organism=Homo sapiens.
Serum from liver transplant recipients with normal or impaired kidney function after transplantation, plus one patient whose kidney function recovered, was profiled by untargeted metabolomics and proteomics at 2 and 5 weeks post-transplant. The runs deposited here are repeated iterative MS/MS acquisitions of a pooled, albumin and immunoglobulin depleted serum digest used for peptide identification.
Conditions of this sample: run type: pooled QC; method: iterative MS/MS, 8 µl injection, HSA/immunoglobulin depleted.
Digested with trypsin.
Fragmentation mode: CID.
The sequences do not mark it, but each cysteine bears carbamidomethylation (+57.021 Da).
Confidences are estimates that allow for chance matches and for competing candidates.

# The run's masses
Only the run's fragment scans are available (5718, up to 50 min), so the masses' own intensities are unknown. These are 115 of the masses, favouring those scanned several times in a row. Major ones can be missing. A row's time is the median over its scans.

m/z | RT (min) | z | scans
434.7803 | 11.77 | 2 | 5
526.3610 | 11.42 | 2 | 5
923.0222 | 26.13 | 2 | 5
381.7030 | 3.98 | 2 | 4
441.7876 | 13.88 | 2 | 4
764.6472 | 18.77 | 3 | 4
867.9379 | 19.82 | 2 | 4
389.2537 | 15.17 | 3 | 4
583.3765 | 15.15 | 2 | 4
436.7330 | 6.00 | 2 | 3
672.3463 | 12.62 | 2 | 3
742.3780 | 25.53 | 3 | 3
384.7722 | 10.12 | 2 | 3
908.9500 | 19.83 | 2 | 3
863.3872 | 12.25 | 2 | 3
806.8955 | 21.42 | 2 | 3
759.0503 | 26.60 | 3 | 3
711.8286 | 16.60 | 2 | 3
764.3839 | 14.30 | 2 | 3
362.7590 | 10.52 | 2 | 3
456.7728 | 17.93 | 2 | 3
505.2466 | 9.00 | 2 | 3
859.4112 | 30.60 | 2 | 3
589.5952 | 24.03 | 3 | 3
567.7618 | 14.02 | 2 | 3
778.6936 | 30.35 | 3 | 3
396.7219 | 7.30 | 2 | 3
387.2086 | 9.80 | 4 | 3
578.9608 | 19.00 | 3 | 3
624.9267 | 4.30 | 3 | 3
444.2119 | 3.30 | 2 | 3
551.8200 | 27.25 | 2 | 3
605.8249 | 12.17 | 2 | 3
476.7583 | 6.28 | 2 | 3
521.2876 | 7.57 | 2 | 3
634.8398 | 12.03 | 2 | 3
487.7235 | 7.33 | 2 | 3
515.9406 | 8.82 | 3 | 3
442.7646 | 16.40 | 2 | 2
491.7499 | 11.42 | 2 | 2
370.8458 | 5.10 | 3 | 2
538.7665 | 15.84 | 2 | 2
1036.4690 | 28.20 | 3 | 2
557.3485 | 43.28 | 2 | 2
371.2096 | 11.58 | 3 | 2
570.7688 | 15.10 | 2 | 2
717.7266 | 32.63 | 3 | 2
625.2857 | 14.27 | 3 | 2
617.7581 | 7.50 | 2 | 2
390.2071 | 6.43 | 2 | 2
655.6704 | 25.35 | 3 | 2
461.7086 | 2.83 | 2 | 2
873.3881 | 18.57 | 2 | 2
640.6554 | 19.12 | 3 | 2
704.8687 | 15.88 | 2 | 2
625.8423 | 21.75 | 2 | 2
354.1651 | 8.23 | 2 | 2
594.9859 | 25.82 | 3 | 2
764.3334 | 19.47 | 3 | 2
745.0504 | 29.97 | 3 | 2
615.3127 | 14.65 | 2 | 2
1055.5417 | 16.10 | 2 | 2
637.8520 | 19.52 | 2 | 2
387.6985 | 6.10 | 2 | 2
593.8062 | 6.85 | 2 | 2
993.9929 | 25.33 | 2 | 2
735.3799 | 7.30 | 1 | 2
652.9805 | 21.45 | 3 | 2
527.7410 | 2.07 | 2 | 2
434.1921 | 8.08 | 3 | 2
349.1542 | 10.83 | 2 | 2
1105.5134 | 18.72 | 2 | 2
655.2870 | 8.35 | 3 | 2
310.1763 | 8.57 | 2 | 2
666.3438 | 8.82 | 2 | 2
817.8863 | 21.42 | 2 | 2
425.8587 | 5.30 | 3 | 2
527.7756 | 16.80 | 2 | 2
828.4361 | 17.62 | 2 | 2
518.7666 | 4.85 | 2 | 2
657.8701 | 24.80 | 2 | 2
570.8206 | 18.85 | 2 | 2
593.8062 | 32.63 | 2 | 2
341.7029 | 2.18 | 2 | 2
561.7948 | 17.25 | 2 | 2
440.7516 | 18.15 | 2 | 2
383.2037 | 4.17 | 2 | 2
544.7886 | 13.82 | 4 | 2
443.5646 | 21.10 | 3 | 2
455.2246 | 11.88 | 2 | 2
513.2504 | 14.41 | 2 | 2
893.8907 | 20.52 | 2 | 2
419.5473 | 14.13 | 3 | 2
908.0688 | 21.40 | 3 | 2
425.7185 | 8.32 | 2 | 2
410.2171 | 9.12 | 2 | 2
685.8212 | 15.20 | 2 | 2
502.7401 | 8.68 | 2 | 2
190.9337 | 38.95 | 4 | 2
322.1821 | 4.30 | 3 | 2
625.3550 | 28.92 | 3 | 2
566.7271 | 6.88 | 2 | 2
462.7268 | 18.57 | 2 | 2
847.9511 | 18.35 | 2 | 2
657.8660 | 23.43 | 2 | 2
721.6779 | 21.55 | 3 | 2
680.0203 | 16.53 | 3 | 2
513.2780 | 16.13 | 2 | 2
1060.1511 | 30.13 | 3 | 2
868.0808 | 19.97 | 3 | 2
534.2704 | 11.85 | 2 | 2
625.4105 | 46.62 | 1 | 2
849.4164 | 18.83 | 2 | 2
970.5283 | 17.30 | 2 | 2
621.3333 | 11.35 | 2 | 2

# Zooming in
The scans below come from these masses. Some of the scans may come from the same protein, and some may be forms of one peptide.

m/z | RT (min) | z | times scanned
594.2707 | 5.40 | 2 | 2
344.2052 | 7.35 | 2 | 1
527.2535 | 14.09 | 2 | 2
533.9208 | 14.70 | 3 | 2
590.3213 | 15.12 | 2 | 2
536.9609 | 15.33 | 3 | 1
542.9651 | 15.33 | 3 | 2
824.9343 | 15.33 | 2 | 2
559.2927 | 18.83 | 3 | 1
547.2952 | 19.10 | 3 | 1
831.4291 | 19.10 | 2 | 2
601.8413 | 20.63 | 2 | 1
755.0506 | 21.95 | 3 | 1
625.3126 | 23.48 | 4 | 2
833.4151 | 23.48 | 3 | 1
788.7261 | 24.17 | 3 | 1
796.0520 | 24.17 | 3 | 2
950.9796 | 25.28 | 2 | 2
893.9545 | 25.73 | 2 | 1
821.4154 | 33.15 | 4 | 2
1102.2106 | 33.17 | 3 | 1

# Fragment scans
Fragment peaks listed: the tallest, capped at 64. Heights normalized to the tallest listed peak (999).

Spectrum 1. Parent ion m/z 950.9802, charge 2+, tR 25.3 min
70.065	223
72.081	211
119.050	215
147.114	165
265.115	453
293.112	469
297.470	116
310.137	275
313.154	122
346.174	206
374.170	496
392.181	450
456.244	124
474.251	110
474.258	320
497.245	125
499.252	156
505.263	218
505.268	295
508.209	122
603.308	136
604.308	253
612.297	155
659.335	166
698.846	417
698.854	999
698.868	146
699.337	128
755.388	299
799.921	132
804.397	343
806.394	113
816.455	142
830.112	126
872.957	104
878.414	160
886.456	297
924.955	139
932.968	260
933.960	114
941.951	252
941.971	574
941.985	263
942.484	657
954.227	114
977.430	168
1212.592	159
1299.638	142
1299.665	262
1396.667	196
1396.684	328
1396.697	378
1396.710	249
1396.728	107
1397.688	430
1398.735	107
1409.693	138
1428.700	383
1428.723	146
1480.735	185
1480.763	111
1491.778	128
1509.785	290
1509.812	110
Candidate peptides:
  EYVLPSFEVIVEPTEK plus a sodium ion in place of a proton (+21.982 Da), site not determined: strong, 90%
Protein: Complement C3 (C3, P01024)
Fragment annotation:
m/z 147.114: y1
m/z 474.258: y4
m/z 603.308: y5
m/z 1212.592: y10
m/z 1299.638: y11
m/z 1396.697: y12
m/z 698.854: y12 2+
m/z 1509.785: y13
m/z 755.388: y13 2+
m/z 886.456: y15 2+
m/z 293.112: b2
m/z 392.181: b3
m/z 505.268: b4
m/z 456.244: y4-H2O
m/z 1491.778: y13-H2O
m/z 374.170: b3-H2O
m/z 1409.693: b12-H2O
m/z 265.115: a2
m/z 941.971: precursor-H2O 2+
m/z 942.484: precursor-NH3 2+
m/z 70.065: P immonium
m/z 72.081: V immonium

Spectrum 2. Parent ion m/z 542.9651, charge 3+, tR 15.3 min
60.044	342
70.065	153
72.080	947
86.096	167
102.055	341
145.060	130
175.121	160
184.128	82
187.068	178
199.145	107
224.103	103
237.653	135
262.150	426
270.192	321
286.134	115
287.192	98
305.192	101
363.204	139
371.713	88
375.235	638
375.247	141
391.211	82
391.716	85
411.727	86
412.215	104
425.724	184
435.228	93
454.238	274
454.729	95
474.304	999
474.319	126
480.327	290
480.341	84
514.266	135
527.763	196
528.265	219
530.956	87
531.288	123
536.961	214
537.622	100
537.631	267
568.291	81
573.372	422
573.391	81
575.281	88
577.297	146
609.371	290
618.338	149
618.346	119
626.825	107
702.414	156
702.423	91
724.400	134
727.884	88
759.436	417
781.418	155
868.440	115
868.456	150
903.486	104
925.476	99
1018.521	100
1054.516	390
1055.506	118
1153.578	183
Candidate peptides:
  RIPIEDGSGEVVLSR: very strong, 99%
Protein: Complement C3 (C3, P01024)
Fragment annotation:
m/z 175.121: y1
m/z 262.150: y2
m/z 375.235: y3
m/z 474.304: y4
m/z 237.653: y4 2+
m/z 573.372: y5
m/z 287.192: y5 2+
m/z 702.414: y6
m/z 759.436: y7
m/z 903.486: y9
m/z 1018.521: y10
m/z 270.192: b2
m/z 184.128: b3 2+
m/z 480.327: b4
m/z 609.371: b5
m/z 305.192: b5 2+
m/z 724.400: b6
m/z 781.418: b7
m/z 391.211: b7 2+
m/z 868.456: b8
m/z 925.476: b9
m/z 1054.516: b10
m/z 527.763: b10 2+
m/z 1153.578: b11
m/z 577.297: b11 2+
m/z 626.825: b12 2+
m/z 371.713: y7-NH3 2+
m/z 425.724: b8-H2O 2+
m/z 454.238: b9-H2O 2+
m/z 454.729: b9-NH3 2+
m/z 568.291: b11-H2O 2+
m/z 536.961: precursor-H2O 3+
m/z 145.060: internal GS
m/z 199.145: internal VV
m/z 60.044: S immonium
m/z 70.065: P immonium
m/z 72.080: V immonium
m/z 86.096: L/I immonium
m/z 102.055: E immonium
m/z 528.265: b10 2+ iso1

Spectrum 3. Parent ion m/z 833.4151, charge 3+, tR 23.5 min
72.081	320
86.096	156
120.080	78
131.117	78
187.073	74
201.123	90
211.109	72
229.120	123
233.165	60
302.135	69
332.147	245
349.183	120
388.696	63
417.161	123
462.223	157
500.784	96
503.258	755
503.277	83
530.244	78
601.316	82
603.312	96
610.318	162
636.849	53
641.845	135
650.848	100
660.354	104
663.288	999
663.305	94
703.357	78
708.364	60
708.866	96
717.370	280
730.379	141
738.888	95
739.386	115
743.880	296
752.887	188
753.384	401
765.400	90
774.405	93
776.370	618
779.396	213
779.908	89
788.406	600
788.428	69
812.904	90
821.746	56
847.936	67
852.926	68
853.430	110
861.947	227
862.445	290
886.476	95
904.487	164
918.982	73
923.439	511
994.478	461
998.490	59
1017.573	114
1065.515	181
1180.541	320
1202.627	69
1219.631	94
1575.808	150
Candidate peptides:
  EVGTPHGIILDSVDAAFICPGSSR: very strong, 99%
Protein: Hemopexin (HPX, P02790)
Fragment annotation:
m/z 349.183: y3
m/z 503.258: y5
m/z 663.288: y6
m/z 332.147: y6 2+
m/z 776.370: y7
m/z 923.439: y8
m/z 462.223: y8 2+
m/z 994.478: y9
m/z 1065.515: y10
m/z 1180.541: y11
m/z 229.120: b2
m/z 904.487: b9
m/z 1017.573: b10
m/z 1219.631: b12
m/z 610.318: b12 2+
m/z 717.370: b14 2+
m/z 752.887: b15 2+
m/z 1575.808: b16
m/z 788.406: b16 2+
m/z 861.947: b17 2+
m/z 998.490: b19 2+
m/z 211.109: b2-H2O
m/z 886.476: b9-H2O
m/z 601.316: b12-H2O 2+
m/z 650.848: b13-H2O 2+
m/z 708.364: b14-H2O 2+
m/z 743.880: b15-H2O 2+
m/z 779.396: b16-H2O 2+
m/z 852.926: b17-H2O 2+
m/z 201.123: a2
m/z 187.073: internal DA
m/z 302.135: internal DSV
m/z 417.161: internal DSVD
m/z 72.081: V immonium
m/z 86.096: L/I immonium
m/z 120.080: F immonium
m/z 708.866: b14-H2O 2+ iso1
m/z 853.430: b17-H2O 2+ iso1
m/z 862.445: b17 2+ iso1

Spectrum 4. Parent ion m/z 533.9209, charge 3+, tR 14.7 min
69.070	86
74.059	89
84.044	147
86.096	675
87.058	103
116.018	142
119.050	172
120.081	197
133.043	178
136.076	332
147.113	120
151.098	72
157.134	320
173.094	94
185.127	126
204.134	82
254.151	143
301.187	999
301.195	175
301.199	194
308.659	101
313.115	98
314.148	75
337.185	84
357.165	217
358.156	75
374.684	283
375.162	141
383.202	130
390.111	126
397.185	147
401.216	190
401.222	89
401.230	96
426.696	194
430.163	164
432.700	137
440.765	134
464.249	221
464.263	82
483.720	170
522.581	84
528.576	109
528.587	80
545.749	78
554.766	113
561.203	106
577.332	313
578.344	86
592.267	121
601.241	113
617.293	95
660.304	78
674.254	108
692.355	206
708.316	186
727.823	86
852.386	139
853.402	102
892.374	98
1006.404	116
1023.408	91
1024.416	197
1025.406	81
Candidate peptides:
  IASFSQNCDIYPGK: very strong, 99%
Protein: Kininogen-1 (KNG1, P01042)
Fragment annotation:
m/z 147.113: y1
m/z 74.059: y1 2+
m/z 204.134: y2
m/z 301.187: y3
m/z 151.098: y3 2+
m/z 464.249: y4
m/z 577.332: y5
m/z 692.355: y6
m/z 852.386: y7
m/z 426.696: y7 2+
m/z 483.720: y8 2+
m/z 708.316: y12 2+
m/z 185.127: b2
m/z 1023.408: b9
m/z 254.151: b3-H2O
m/z 401.216: b4-H2O
m/z 617.293: b6-NH3
m/z 1006.404: b9-NH3
m/z 157.134: a2
m/z 84.044: Q-NH3 immonium
m/z 86.096: L/I immonium
m/z 120.081: F immonium
m/z 133.043: C(cam) immonium
m/z 136.076: Y immonium

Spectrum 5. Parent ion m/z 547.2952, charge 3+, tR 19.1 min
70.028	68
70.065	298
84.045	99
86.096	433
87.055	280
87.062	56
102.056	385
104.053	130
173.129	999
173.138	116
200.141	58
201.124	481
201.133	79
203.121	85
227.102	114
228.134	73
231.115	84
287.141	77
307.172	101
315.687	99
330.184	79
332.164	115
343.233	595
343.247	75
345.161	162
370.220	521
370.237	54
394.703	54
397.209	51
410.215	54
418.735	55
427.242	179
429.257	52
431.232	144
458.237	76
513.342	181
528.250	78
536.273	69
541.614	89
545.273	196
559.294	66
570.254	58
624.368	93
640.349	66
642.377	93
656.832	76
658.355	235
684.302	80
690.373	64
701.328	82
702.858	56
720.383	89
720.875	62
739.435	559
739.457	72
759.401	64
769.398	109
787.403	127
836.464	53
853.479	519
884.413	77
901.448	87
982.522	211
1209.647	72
Candidate peptides:
  TVMVNIENPEGIPVK: very strong, 99%
Protein: Complement C3 (C3, P01024)
Fragment annotation:
m/z 343.233: y3
m/z 513.342: y5
m/z 642.377: y6
m/z 739.435: y7
m/z 370.220: y7 2+
m/z 853.479: y8
m/z 427.242: y8 2+
m/z 982.522: y9
m/z 1209.647: y11
m/z 720.383: y13 2+
m/z 201.124: b2
m/z 332.164: b3
m/z 431.232: b4
m/z 545.273: b5
m/z 658.355: b6
m/z 787.403: b7
m/z 901.448: b8
m/z 624.368: y6-H2O
m/z 528.250: b5-NH3
m/z 640.349: b6-H2O
m/z 769.398: b7-H2O
m/z 884.413: b8-NH3
m/z 173.129: a2
m/z 759.401: a7
m/z 541.614: precursor-NH3 3+
m/z 200.141: internal NI-CO
m/z 203.121: internal VM-CO
m/z 227.102: internal PE
m/z 228.134: internal NI
m/z 231.115: internal VM
m/z 330.184: internal VMV
m/z 345.161: internal MVN
m/z 397.209: internal PEGI
m/z 70.065: P immonium
m/z 84.045: E-H2O immonium
m/z 86.096: L/I immonium
m/z 87.055: N immonium
m/z 102.056: E immonium
m/z 104.053: M immonium

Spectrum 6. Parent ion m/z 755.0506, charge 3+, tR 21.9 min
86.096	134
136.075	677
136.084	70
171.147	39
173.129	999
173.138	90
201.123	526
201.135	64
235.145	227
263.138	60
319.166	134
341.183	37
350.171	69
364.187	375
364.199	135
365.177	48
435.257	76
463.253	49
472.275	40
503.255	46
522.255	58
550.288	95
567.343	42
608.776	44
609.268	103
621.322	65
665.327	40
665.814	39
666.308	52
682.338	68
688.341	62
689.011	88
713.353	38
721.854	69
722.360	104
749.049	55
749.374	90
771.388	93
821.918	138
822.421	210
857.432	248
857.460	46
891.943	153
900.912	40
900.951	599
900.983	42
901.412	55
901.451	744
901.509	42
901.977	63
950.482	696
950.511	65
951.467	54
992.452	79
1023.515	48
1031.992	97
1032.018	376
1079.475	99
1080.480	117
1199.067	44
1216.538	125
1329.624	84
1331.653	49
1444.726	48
Candidate peptides:
  SLYVSATVILHSGSDMVQAER: very strong, 99%
Protein: Complement C3 (C3, P01024)
Fragment annotation:
m/z 503.255: y4
m/z 992.452: y9
m/z 1079.475: y10
m/z 1216.538: y11
m/z 608.776: y11 2+
m/z 1329.624: y12
m/z 665.327: y12 2+
m/z 721.854: y13 2+
m/z 771.388: y14 2+
m/z 821.918: y15 2+
m/z 857.432: y16 2+
m/z 900.951: y17 2+
m/z 950.482: y18 2+
m/z 1032.018: y19 2+
m/z 688.341: y19 3+
m/z 201.123: b2
m/z 364.187: b3
m/z 463.253: b4
m/z 550.288: b5
m/z 621.322: b6
m/z 722.360: b7
m/z 713.353: y13-NH3 2+
m/z 891.943: y17-H2O 2+
m/z 1023.515: y19-NH3 2+
m/z 822.421: b16-H2O 2+
m/z 173.129: a2
m/z 435.257: a4
m/z 749.049: precursor-H2O 3+
m/z 749.374: precursor-NH3 3+
m/z 235.145: internal YV-CO
m/z 263.138: internal YV
m/z 350.171: internal YVS
m/z 86.096: L/I immonium
m/z 136.075: Y immonium
m/z 901.451: y17 2+ iso1
m/z 1080.480: y10 iso1

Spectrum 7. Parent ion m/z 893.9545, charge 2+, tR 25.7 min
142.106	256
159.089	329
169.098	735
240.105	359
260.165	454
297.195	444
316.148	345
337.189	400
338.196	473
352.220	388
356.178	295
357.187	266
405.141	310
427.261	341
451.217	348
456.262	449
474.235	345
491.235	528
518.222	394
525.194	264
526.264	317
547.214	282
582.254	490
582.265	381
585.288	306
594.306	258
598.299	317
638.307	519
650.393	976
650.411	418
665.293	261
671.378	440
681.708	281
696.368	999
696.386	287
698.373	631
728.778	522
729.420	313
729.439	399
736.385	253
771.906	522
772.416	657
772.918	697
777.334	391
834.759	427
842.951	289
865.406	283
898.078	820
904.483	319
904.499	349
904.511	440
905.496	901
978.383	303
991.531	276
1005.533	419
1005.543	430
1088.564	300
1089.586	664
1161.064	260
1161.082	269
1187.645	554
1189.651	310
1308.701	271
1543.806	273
Candidate peptides:
  SLDYGFVTPLTSMSIR: moderate, 80%
Protein: Inter-alpha-trypsin inhibitor heavy chain H1 (ITIH1, P19827), if the peptide is right
Fragment annotation:
m/z 904.499: y8
m/z 1005.543: y9
m/z 1308.701: y12
m/z 736.385: y13 2+
m/z 316.148: b3
m/z 518.222: b5-H2O
m/z 665.293: b6-H2O
m/z 865.406: b8-H2O

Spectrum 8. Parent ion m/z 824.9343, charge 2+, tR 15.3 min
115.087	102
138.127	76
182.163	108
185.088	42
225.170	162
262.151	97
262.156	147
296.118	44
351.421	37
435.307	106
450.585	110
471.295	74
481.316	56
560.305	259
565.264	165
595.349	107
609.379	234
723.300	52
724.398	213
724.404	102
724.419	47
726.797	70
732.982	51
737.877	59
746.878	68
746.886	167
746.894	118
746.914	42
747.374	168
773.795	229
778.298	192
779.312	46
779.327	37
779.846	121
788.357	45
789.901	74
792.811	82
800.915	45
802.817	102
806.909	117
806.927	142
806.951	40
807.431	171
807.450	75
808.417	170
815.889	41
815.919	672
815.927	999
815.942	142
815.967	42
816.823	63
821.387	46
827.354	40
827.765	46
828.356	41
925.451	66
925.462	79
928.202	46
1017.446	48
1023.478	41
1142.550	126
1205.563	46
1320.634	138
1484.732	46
Candidate peptides:
  RIPIEDGSGEVVLSR with a sodium ion in place of a proton (+21.982 Da) (unlocalised): weak, 40%
Protein: Complement C3 (C3, P01024), if the peptide is right
Fragment annotation:
m/z 262.151: y2
m/z 746.886: y14 2+
m/z 609.379: b5
m/z 724.398: b6
m/z 925.462: b9
m/z 737.877: b14 2+
m/z 1023.478: y10-NH3
m/z 815.927: precursor-H2O 2+

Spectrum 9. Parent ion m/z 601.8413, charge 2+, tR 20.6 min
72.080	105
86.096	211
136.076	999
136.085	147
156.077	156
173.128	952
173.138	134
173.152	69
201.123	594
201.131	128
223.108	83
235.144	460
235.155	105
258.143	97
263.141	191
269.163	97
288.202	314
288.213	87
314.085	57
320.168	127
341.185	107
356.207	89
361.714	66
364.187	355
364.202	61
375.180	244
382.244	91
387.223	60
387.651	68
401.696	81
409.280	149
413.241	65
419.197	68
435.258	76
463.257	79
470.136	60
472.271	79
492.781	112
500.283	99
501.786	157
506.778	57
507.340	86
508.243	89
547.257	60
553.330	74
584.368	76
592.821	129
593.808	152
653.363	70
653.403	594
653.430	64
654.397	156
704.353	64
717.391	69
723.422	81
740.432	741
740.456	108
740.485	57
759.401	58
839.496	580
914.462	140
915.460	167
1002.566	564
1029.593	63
Against scan 6, this peptide measures about 1060.46 Da lighter. Shared peaks include scan 6's b2, b3 and b4. Moved by the same mass, divided by the ion's charge: scan 6's y11 to 156.077 (y1 here), y12 to 269.163 (y2 here), y19 2+ to 501.786 (y9 2+ here).
Candidate peptides:
  SLYVSATVILH: very strong, 99%
Protein: Complement C3 (C3, P01024)
Fragment annotation:
m/z 156.077: y1
m/z 269.163: y2
m/z 382.244: y3
m/z 653.403: y6
m/z 740.432: y7
m/z 839.496: y8
m/z 1002.566: y9
m/z 501.786: y9 2+
m/z 201.123: b2
m/z 364.187: b3
m/z 463.257: b4
m/z 361.714: y7-H2O 2+
m/z 492.781: y9-H2O 2+
m/z 1029.593: b10-H2O
m/z 173.128: a2
m/z 435.258: a4
m/z 235.144: internal YV-CO
m/z 263.141: internal YV
m/z 72.080: V immonium
m/z 86.096: L/I immonium
m/z 136.076: Y immonium

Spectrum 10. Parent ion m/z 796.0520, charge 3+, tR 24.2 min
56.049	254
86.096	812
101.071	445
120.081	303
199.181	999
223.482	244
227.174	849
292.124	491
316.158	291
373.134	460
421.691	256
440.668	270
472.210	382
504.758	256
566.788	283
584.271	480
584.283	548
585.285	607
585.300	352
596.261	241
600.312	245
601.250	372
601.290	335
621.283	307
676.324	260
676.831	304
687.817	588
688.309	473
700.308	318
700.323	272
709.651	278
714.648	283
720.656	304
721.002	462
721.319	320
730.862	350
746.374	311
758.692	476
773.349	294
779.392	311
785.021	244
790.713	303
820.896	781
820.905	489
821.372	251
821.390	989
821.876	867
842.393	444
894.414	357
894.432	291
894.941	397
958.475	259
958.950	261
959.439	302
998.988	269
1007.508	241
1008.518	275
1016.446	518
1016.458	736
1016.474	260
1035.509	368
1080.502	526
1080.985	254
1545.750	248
Candidate peptides: no confident match

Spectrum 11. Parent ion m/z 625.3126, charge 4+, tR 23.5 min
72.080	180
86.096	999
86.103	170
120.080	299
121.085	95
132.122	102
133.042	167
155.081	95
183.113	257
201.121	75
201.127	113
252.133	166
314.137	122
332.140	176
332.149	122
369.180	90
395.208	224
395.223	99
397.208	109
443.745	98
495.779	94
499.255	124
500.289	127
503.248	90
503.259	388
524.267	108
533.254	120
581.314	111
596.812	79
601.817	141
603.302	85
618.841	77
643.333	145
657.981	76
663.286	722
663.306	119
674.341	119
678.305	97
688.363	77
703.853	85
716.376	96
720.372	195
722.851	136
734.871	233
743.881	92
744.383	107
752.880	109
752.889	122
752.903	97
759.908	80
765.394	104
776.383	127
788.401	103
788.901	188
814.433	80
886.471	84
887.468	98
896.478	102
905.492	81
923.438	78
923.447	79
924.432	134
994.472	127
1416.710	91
The same neutral mass as scan 3, at another charge and at about the same time. Shared peaks include scan 3's b15 2+, b16 2+, y5, y6, y6 2+, y7, y8 and y9.
Candidate peptides:
  EVGTPHGIILDSVDAAFICPGSSR: strong, 90%
Protein: Hemopexin (HPX, P02790)
Fragment annotation:
m/z 503.259: y5
m/z 252.133: y5 2+
m/z 663.286: y6
m/z 332.149: y6 2+
m/z 776.383: y7
m/z 923.438: y8
m/z 994.472: y9
m/z 533.254: y10 2+
m/z 752.889: b15 2+
m/z 788.401: b16 2+
m/z 369.180: b4-H2O
m/z 886.471: b9-H2O
m/z 443.745: b9-H2O 2+
m/z 500.289: b10-H2O 2+
m/z 743.881: b15-H2O 2+
m/z 201.121: a2
m/z 155.081: internal PG
m/z 72.080: V immonium
m/z 86.096: L/I immonium
m/z 120.080: F immonium
m/z 133.042: C(cam) immonium
m/z 744.383: b15-H2O 2+ iso1
m/z 788.901: b16 2+ iso1

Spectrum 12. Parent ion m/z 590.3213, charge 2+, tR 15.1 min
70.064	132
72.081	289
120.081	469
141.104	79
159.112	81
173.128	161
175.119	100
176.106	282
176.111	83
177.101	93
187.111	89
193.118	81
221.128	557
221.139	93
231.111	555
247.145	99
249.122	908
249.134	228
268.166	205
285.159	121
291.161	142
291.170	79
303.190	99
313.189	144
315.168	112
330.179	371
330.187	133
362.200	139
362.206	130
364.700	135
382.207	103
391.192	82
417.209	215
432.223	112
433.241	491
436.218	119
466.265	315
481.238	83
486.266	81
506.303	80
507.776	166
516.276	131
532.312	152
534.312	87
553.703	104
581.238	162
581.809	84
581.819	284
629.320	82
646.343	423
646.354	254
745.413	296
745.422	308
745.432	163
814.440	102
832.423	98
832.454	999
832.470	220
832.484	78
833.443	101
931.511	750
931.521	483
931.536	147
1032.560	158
Candidate peptides:
  FTVSVNVAAGSK: very strong, 99%
Protein: Inter-alpha-trypsin inhibitor heavy chain H3 (ITIH3, Q06033)
Fragment annotation:
m/z 291.170: y3
m/z 362.206: y4
m/z 433.241: y5
m/z 532.312: y6
m/z 646.354: y7
m/z 745.422: y8
m/z 832.454: y9
m/z 931.521: y10
m/z 466.265: y10 2+
m/z 1032.560: y11
m/z 249.122: b2
m/z 629.320: y7-NH3
m/z 315.168: y7-NH3 2+
m/z 364.700: y8-NH3 2+
m/z 814.440: y9-H2O
m/z 507.776: y11-H2O 2+
m/z 231.111: b2-H2O
m/z 330.179: b3-H2O
m/z 417.209: b4-H2O
m/z 516.276: b5-H2O
m/z 221.128: a2
m/z 581.809: precursor-NH3 2+
m/z 313.189: internal VNV
m/z 72.081: V immonium
m/z 120.081: F immonium

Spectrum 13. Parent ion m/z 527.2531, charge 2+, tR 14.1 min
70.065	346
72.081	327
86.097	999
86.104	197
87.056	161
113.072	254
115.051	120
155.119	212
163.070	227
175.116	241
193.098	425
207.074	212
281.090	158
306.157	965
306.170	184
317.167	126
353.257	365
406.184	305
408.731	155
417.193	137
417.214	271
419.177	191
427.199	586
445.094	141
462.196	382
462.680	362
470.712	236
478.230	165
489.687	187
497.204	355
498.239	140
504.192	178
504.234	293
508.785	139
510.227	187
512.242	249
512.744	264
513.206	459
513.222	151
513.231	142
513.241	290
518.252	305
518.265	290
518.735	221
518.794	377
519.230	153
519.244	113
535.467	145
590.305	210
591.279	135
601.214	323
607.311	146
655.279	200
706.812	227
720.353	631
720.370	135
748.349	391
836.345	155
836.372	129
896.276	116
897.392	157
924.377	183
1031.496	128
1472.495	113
Candidate peptides: none found

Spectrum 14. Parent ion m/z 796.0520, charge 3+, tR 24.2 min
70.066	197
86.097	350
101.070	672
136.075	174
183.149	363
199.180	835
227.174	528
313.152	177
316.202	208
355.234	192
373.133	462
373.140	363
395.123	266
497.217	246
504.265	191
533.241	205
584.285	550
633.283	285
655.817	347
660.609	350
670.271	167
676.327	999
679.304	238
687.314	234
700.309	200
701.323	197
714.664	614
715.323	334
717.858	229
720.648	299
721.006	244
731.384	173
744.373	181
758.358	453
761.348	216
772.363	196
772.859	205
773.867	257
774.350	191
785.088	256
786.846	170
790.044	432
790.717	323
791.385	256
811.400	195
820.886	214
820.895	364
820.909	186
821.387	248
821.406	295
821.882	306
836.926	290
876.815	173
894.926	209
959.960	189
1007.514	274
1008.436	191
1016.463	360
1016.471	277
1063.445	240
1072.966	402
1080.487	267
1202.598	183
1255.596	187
Candidate peptides:
  LLQDEFPGIPSPLDAAVECHR plus a sodium ion in place of a proton (+21.982 Da), site not determined: weak, 40%
Protein: Hemopexin (HPX, P02790), if the peptide is right
Fragment annotation:
m/z 700.309: y5
m/z 687.314: y12 2+
m/z 772.363: y14 2+
m/z 820.895: y15 2+
m/z 1016.463: y18 2+
m/z 1080.487: y19 2+
m/z 758.358: y20 3+
m/z 227.174: b2
m/z 355.234: b3
m/z 199.180: a2
m/z 790.044: precursor-H2O 3+
m/z 373.133: internal QDE
m/z 70.066: P immonium
m/z 86.097: L/I immonium
m/z 101.070: Q immonium
m/z 772.859: y14 2+ iso1

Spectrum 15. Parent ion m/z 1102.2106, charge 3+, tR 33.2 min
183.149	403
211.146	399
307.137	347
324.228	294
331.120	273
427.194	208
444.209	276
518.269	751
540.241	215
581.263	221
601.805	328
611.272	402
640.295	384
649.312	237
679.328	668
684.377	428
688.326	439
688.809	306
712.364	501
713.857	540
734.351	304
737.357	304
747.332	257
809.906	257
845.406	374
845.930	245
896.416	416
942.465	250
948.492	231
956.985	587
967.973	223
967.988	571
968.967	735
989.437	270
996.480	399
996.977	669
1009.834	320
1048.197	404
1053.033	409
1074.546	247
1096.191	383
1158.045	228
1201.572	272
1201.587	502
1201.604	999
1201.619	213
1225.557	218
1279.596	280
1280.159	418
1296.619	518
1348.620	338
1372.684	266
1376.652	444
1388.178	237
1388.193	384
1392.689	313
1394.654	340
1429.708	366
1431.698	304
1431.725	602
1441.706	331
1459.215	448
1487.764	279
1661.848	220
Candidate peptides: none found

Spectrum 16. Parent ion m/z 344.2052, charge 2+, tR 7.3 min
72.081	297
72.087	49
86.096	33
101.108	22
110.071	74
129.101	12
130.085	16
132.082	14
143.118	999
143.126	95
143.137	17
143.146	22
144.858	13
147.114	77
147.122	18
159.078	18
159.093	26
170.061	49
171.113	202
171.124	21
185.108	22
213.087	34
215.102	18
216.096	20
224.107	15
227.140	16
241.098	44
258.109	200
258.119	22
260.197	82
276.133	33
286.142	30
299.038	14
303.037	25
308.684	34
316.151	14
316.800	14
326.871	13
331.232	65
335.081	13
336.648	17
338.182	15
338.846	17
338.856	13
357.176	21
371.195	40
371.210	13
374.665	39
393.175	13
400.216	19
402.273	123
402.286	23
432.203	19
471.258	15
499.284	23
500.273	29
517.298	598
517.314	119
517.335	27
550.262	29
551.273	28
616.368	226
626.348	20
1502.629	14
Candidate peptides:
  AVDAALK: very strong, 99%
Protein: Kininogen-1 (KNG1, P01042)
Fragment annotation:
m/z 147.114: y1
m/z 260.197: y2
m/z 331.232: y3
m/z 402.273: y4
m/z 517.298: y5
m/z 616.368: y6
m/z 308.684: y6 2+
m/z 171.113: b2
m/z 286.142: b3
m/z 357.176: b4
m/z 130.085: y1-NH3
m/z 499.284: y5-H2O
m/z 500.273: y5-NH3
m/z 143.118: a2
m/z 215.102: internal VD
m/z 258.109: internal DAA
m/z 371.195: internal DAAL
m/z 72.081: V immonium
m/z 86.096: L/I immonium
m/z 101.108: K immonium

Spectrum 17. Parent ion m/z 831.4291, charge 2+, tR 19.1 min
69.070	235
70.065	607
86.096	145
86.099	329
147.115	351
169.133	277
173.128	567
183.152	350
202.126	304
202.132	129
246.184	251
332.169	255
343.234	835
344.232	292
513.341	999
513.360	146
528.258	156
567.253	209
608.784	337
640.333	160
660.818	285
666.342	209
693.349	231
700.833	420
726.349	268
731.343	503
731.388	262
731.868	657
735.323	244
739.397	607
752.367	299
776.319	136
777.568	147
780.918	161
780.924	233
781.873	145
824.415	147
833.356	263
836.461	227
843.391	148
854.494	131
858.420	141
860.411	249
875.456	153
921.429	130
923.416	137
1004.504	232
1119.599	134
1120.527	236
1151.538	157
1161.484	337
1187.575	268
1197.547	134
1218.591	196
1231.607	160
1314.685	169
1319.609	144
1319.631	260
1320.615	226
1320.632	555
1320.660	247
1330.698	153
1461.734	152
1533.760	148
Compared with scan 5, the neutral mass is about 21.98 Da heavier. Shared peaks include that scan's b3, y3 and y5. Moved by the same mass: that scan's y8 to 875.456, y9 to 1004.504, y11 to 1231.607.
Candidate peptides:
  TVMVNIENPEGIPVK, carrying a sodium ion in place of a proton (+21.982 Da) at an undetermined site: strong, 90%
Protein: Complement C3 (C3, P01024)
Fragment annotation:
m/z 147.115: y1
m/z 246.184: y2
m/z 343.234: y3
m/z 513.341: y5
m/z 875.456: y8
m/z 1004.504: y9
m/z 1231.607: y11
m/z 1330.698: y12
m/z 1461.734: y13
m/z 780.918: y14 2+
m/z 332.169: b3
m/z 1319.631: b12
m/z 858.420: y8-NH3
m/z 528.258: b5-NH3
m/z 173.128: a2
m/z 70.065: P immonium
m/z 86.096: L/I immonium

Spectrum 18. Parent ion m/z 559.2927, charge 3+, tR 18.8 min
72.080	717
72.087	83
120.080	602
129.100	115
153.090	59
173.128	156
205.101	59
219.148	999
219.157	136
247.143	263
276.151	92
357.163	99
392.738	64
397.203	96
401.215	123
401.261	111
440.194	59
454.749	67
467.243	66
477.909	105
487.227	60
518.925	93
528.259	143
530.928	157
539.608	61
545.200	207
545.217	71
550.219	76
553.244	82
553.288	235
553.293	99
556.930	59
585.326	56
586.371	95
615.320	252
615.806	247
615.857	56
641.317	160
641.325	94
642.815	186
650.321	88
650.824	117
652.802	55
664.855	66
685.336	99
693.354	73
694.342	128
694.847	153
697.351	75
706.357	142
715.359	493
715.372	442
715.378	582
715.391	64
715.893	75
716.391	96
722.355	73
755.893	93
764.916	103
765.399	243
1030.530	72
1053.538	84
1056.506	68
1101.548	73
Candidate peptides:
  FVTVQATFGTQVVEK with a sodium ion in place of a proton (+21.982 Da); the site is not settled: strong, 90%
Protein: Complement C3 (C3, P01024)
Fragment annotation:
m/z 397.203: y3
m/z 1030.530: y9
m/z 1101.548: y10
m/z 615.320: y11 2+
m/z 664.855: y12 2+
m/z 715.372: y13 2+
m/z 764.916: y14 2+
m/z 247.143: b2
m/z 706.357: y13-H2O 2+
m/z 755.893: y14-H2O 2+
m/z 219.148: a2
m/z 553.288: precursor-H2O 3+
m/z 72.080: V immonium
m/z 120.080: F immonium

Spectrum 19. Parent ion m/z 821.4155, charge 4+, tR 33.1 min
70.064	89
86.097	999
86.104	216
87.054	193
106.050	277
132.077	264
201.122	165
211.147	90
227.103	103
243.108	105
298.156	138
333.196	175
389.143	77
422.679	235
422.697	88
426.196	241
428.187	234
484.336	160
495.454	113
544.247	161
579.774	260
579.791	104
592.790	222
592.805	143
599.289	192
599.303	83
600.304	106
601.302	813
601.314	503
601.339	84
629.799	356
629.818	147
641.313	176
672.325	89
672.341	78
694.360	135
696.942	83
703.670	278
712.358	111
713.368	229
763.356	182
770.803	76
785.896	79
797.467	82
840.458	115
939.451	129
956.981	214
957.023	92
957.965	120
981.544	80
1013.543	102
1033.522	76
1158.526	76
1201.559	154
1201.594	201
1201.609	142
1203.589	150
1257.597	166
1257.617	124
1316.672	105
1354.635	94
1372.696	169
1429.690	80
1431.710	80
Candidate peptides:
  QDSLSSQNQLGVLPLSWDIPELVNMGQWK: strong, 90%
Protein: Complement C3 (C3, P01024)
Fragment annotation:
m/z 333.196: y2
m/z 763.356: y6
m/z 1201.609: y10
m/z 601.302: y10 2+
m/z 1429.690: y12
m/z 956.981: y16 2+
m/z 1013.543: y17 2+
m/z 1158.526: b11
m/z 1257.597: b12
m/z 592.790: y10-NH3 2+
m/z 426.196: b4-H2O
m/z 389.143: internal SWD
m/z 70.064: P immonium
m/z 86.097: L/I immonium
m/z 87.054: N immonium

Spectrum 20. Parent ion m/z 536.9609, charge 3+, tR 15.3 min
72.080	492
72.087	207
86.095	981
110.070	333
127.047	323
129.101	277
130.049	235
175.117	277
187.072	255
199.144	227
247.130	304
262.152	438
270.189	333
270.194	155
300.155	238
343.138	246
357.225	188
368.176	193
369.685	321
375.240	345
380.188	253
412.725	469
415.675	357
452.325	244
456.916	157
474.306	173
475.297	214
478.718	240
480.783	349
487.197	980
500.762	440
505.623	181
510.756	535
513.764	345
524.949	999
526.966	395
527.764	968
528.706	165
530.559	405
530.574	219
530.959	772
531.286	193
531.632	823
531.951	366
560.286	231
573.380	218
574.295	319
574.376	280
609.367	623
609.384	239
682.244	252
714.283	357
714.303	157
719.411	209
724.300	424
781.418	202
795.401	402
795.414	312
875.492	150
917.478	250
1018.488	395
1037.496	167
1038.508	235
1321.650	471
Candidate peptides:
  RIPIEDGS[Dehydrated]GEVVLSR: weak, 50%
  RIPIEDGSGE[Dehydrated]VVLSR: very weak, 35%
Protein: Complement C3 (C3, P01024), if the peptide is right
Fragment annotation for the first candidate:
m/z 175.117: y1
m/z 262.152: y2
m/z 375.240: y3
m/z 474.306: y4
m/z 573.380: y5
m/z 500.762: y10 2+
m/z 270.194: b2
m/z 609.367: b5
m/z 781.418: b7
m/z 357.225: y3-H2O
m/z 1321.650: y13-H2O
m/z 1018.488: b10-H2O
m/z 530.959: precursor-H2O 3+
m/z 531.286: precursor-NH3 3+
m/z 72.080: V immonium
m/z 86.095: L/I immonium

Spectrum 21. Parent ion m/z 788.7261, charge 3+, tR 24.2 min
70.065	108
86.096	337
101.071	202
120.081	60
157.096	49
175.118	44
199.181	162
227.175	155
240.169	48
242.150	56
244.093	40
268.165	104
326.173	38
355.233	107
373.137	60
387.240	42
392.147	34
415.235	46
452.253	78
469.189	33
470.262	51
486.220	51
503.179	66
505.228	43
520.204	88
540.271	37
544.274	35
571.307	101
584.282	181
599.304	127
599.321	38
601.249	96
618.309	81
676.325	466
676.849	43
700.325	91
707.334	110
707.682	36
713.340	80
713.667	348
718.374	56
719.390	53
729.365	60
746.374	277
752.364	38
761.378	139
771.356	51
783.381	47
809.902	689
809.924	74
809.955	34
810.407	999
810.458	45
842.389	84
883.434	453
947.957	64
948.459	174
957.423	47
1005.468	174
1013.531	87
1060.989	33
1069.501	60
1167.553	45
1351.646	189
Candidate peptides:
  LLQDEFPGIPSPLDAAVECHR: very strong, 99%
Protein: Hemopexin (HPX, P02790)
Fragment annotation:
m/z 175.118: y1
m/z 601.249: y4
m/z 700.325: y5
m/z 771.356: y6
m/z 842.389: y7
m/z 957.423: y8
m/z 1167.553: y10
m/z 584.282: y10 2+
m/z 1351.646: y12
m/z 676.325: y12 2+
m/z 761.378: y14 2+
m/z 809.902: y15 2+
m/z 883.434: y16 2+
m/z 947.957: y17 2+
m/z 1005.468: y18 2+
m/z 1069.501: y19 2+
m/z 713.340: y19 3+
m/z 227.175: b2
m/z 355.233: b3
m/z 470.262: b4
m/z 599.304: b5
m/z 746.374: b6
m/z 1013.531: b9
m/z 752.364: y14-H2O 2+
m/z 1060.989: y19-NH3 2+
m/z 452.253: b4-H2O
m/z 199.181: a2
m/z 571.307: a5
m/z 718.374: a6
m/z 242.150: internal LQ
m/z 244.093: internal QD
m/z 268.165: internal PGI
m/z 326.173: internal PLD
m/z 373.137: internal QDE
m/z 392.147: internal DEF
m/z 415.235: internal FPGI
m/z 486.220: internal LQDE
m/z 520.204: internal QDEF
m/z 70.065: P immonium
m/z 86.096: L/I immonium
m/z 101.071: Q immonium
m/z 120.081: F immonium
m/z 810.407: y15 2+ iso1

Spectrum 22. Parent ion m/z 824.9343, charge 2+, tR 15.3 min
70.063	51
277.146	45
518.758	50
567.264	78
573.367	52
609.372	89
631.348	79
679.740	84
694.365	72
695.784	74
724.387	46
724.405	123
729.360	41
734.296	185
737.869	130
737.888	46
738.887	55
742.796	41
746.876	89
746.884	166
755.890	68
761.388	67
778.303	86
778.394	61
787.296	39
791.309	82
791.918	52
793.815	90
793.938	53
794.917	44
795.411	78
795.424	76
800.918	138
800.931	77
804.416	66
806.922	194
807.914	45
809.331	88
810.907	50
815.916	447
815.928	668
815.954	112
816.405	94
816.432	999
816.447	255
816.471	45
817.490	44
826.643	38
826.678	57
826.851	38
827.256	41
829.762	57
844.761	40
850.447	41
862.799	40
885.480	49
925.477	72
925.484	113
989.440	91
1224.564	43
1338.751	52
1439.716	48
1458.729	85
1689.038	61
Candidate peptides:
  RIPIEDGSGEVVLSR and a sodium ion in place of a proton (+21.982 Da), position not fixed by the fragments: very weak, 30%
Protein: Complement C3 (C3, P01024), if the peptide is right
Fragment annotation:
m/z 573.367: y5
m/z 746.884: y14 2+
m/z 609.372: b5
m/z 724.405: b6
m/z 925.477: b9
m/z 694.365: b13 2+
m/z 737.888: b14 2+
m/z 850.447: b8-H2O
m/z 729.360: b14-NH3 2+
m/z 815.928: precursor-H2O 2+
m/z 816.432: precursor-NH3 2+
m/z 70.063: P immonium

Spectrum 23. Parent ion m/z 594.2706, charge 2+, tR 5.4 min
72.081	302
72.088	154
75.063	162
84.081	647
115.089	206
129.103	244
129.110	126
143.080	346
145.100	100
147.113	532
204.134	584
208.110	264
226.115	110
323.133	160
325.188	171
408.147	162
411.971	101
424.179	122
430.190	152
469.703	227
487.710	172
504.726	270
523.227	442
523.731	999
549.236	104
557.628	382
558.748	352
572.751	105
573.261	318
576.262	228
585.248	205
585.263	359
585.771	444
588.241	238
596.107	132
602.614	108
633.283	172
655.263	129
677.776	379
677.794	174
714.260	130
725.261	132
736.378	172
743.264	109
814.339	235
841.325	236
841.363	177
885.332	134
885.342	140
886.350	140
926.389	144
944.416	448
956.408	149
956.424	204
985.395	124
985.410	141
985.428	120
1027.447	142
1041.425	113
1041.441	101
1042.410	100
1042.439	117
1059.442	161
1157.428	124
Candidate peptides:
  AATGECTATVGK with a sodium ion in place of a proton (+21.982 Da) (unlocalised): strong, 90%
Protein: Kininogen-1 (KNG1, P01042)
Fragment annotation:
m/z 147.113: y1
m/z 204.134: y2
m/z 736.378: y7
m/z 944.416: y9
m/z 523.227: y10 2+
m/z 558.748: y11 2+
m/z 143.080: b2
m/z 885.342: b9
m/z 1041.425: b11
m/z 129.103: y1-H2O
m/z 926.389: y9-H2O
m/z 1027.447: y10-H2O
m/z 226.115: b3-H2O
m/z 585.263: precursor-H2O 2+
m/z 72.081: V immonium
m/z 84.081: K-NH3 immonium
m/z 886.350: b9 iso1

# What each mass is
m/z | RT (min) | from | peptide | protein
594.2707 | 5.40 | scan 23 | AATGECTATVGK with a sodium ion in place of a proton (+21.982 Da) (unlocalised) | KNG1
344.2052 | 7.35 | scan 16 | AVDAALK | KNG1
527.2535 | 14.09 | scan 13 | no label | -
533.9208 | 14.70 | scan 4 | IASFSQNCDIYPGK | KNG1
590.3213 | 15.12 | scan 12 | FTVSVNVAAGSK | ITIH3
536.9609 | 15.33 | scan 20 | RIPIEDGS[Dehydrated]GEVVLSR (only a guess) | C3, if the peptide is right
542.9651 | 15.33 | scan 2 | RIPIEDGSGEVVLSR | C3
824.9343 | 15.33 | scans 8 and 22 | RIPIEDGSGEVVLSR with a sodium ion in place of a proton (+21.982 Da) (unlocalised) (only a guess) | C3, if the peptide is right
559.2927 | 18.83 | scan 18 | FVTVQATFGTQVVEK with a sodium ion in place of a proton (+21.982 Da) (unlocalised) | C3
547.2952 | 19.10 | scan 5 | TVMVNIENPEGIPVK | C3
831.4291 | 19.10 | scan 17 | TVMVNIENPEGIPVK plus a sodium ion in place of a proton (+21.982 Da), site not determined | C3
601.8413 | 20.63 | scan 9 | SLYVSATVILH | C3
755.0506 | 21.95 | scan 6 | SLYVSATVILHSGSDMVQAER | C3
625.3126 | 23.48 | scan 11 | EVGTPHGIILDSVDAAFICPGSSR | HPX
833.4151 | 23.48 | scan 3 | EVGTPHGIILDSVDAAFICPGSSR | HPX
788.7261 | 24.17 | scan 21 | LLQDEFPGIPSPLDAAVECHR | HPX
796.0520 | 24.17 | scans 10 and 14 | LLQDEFPGIPSPLDAAVECHR with a sodium ion in place of a proton (+21.982 Da); the site is not settled (only a guess) | HPX, if the peptide is right
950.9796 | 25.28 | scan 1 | EYVLPSFEVIVEPTEK + a sodium ion in place of a proton (+21.982 Da) (site open) | C3
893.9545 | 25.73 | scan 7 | SLDYGFVTPLTSMSIR (uncertain) | ITIH1, if the peptide is right
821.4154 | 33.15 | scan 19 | QDSLSSQNQLGVLPLSWDIPELVNMGQWK | C3
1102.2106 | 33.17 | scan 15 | no label | -

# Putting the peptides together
- Scans 1, 2, 5, 6, 9, 17, 18 and 19: 7 peptides of Complement C3 (C3, P01024). These scans cover residues 105-119, 162-205, 226-241, 290-304 and 323-343 of its 1663 residues. Scans 8, 20 and 22 may belong here too.
- Scans 3, 11 and 21: 2 peptides of Hemopexin (HPX, P02790). These scans cover residues 131-151 and 348-371 of its 462 residues. Scan 14 may belong here too.
- Scans 4, 16 and 23: 3 peptides of Kininogen-1 (KNG1, P01042). These scans cover residues 36-42, 102-113 and 241-254 of its 644 residues.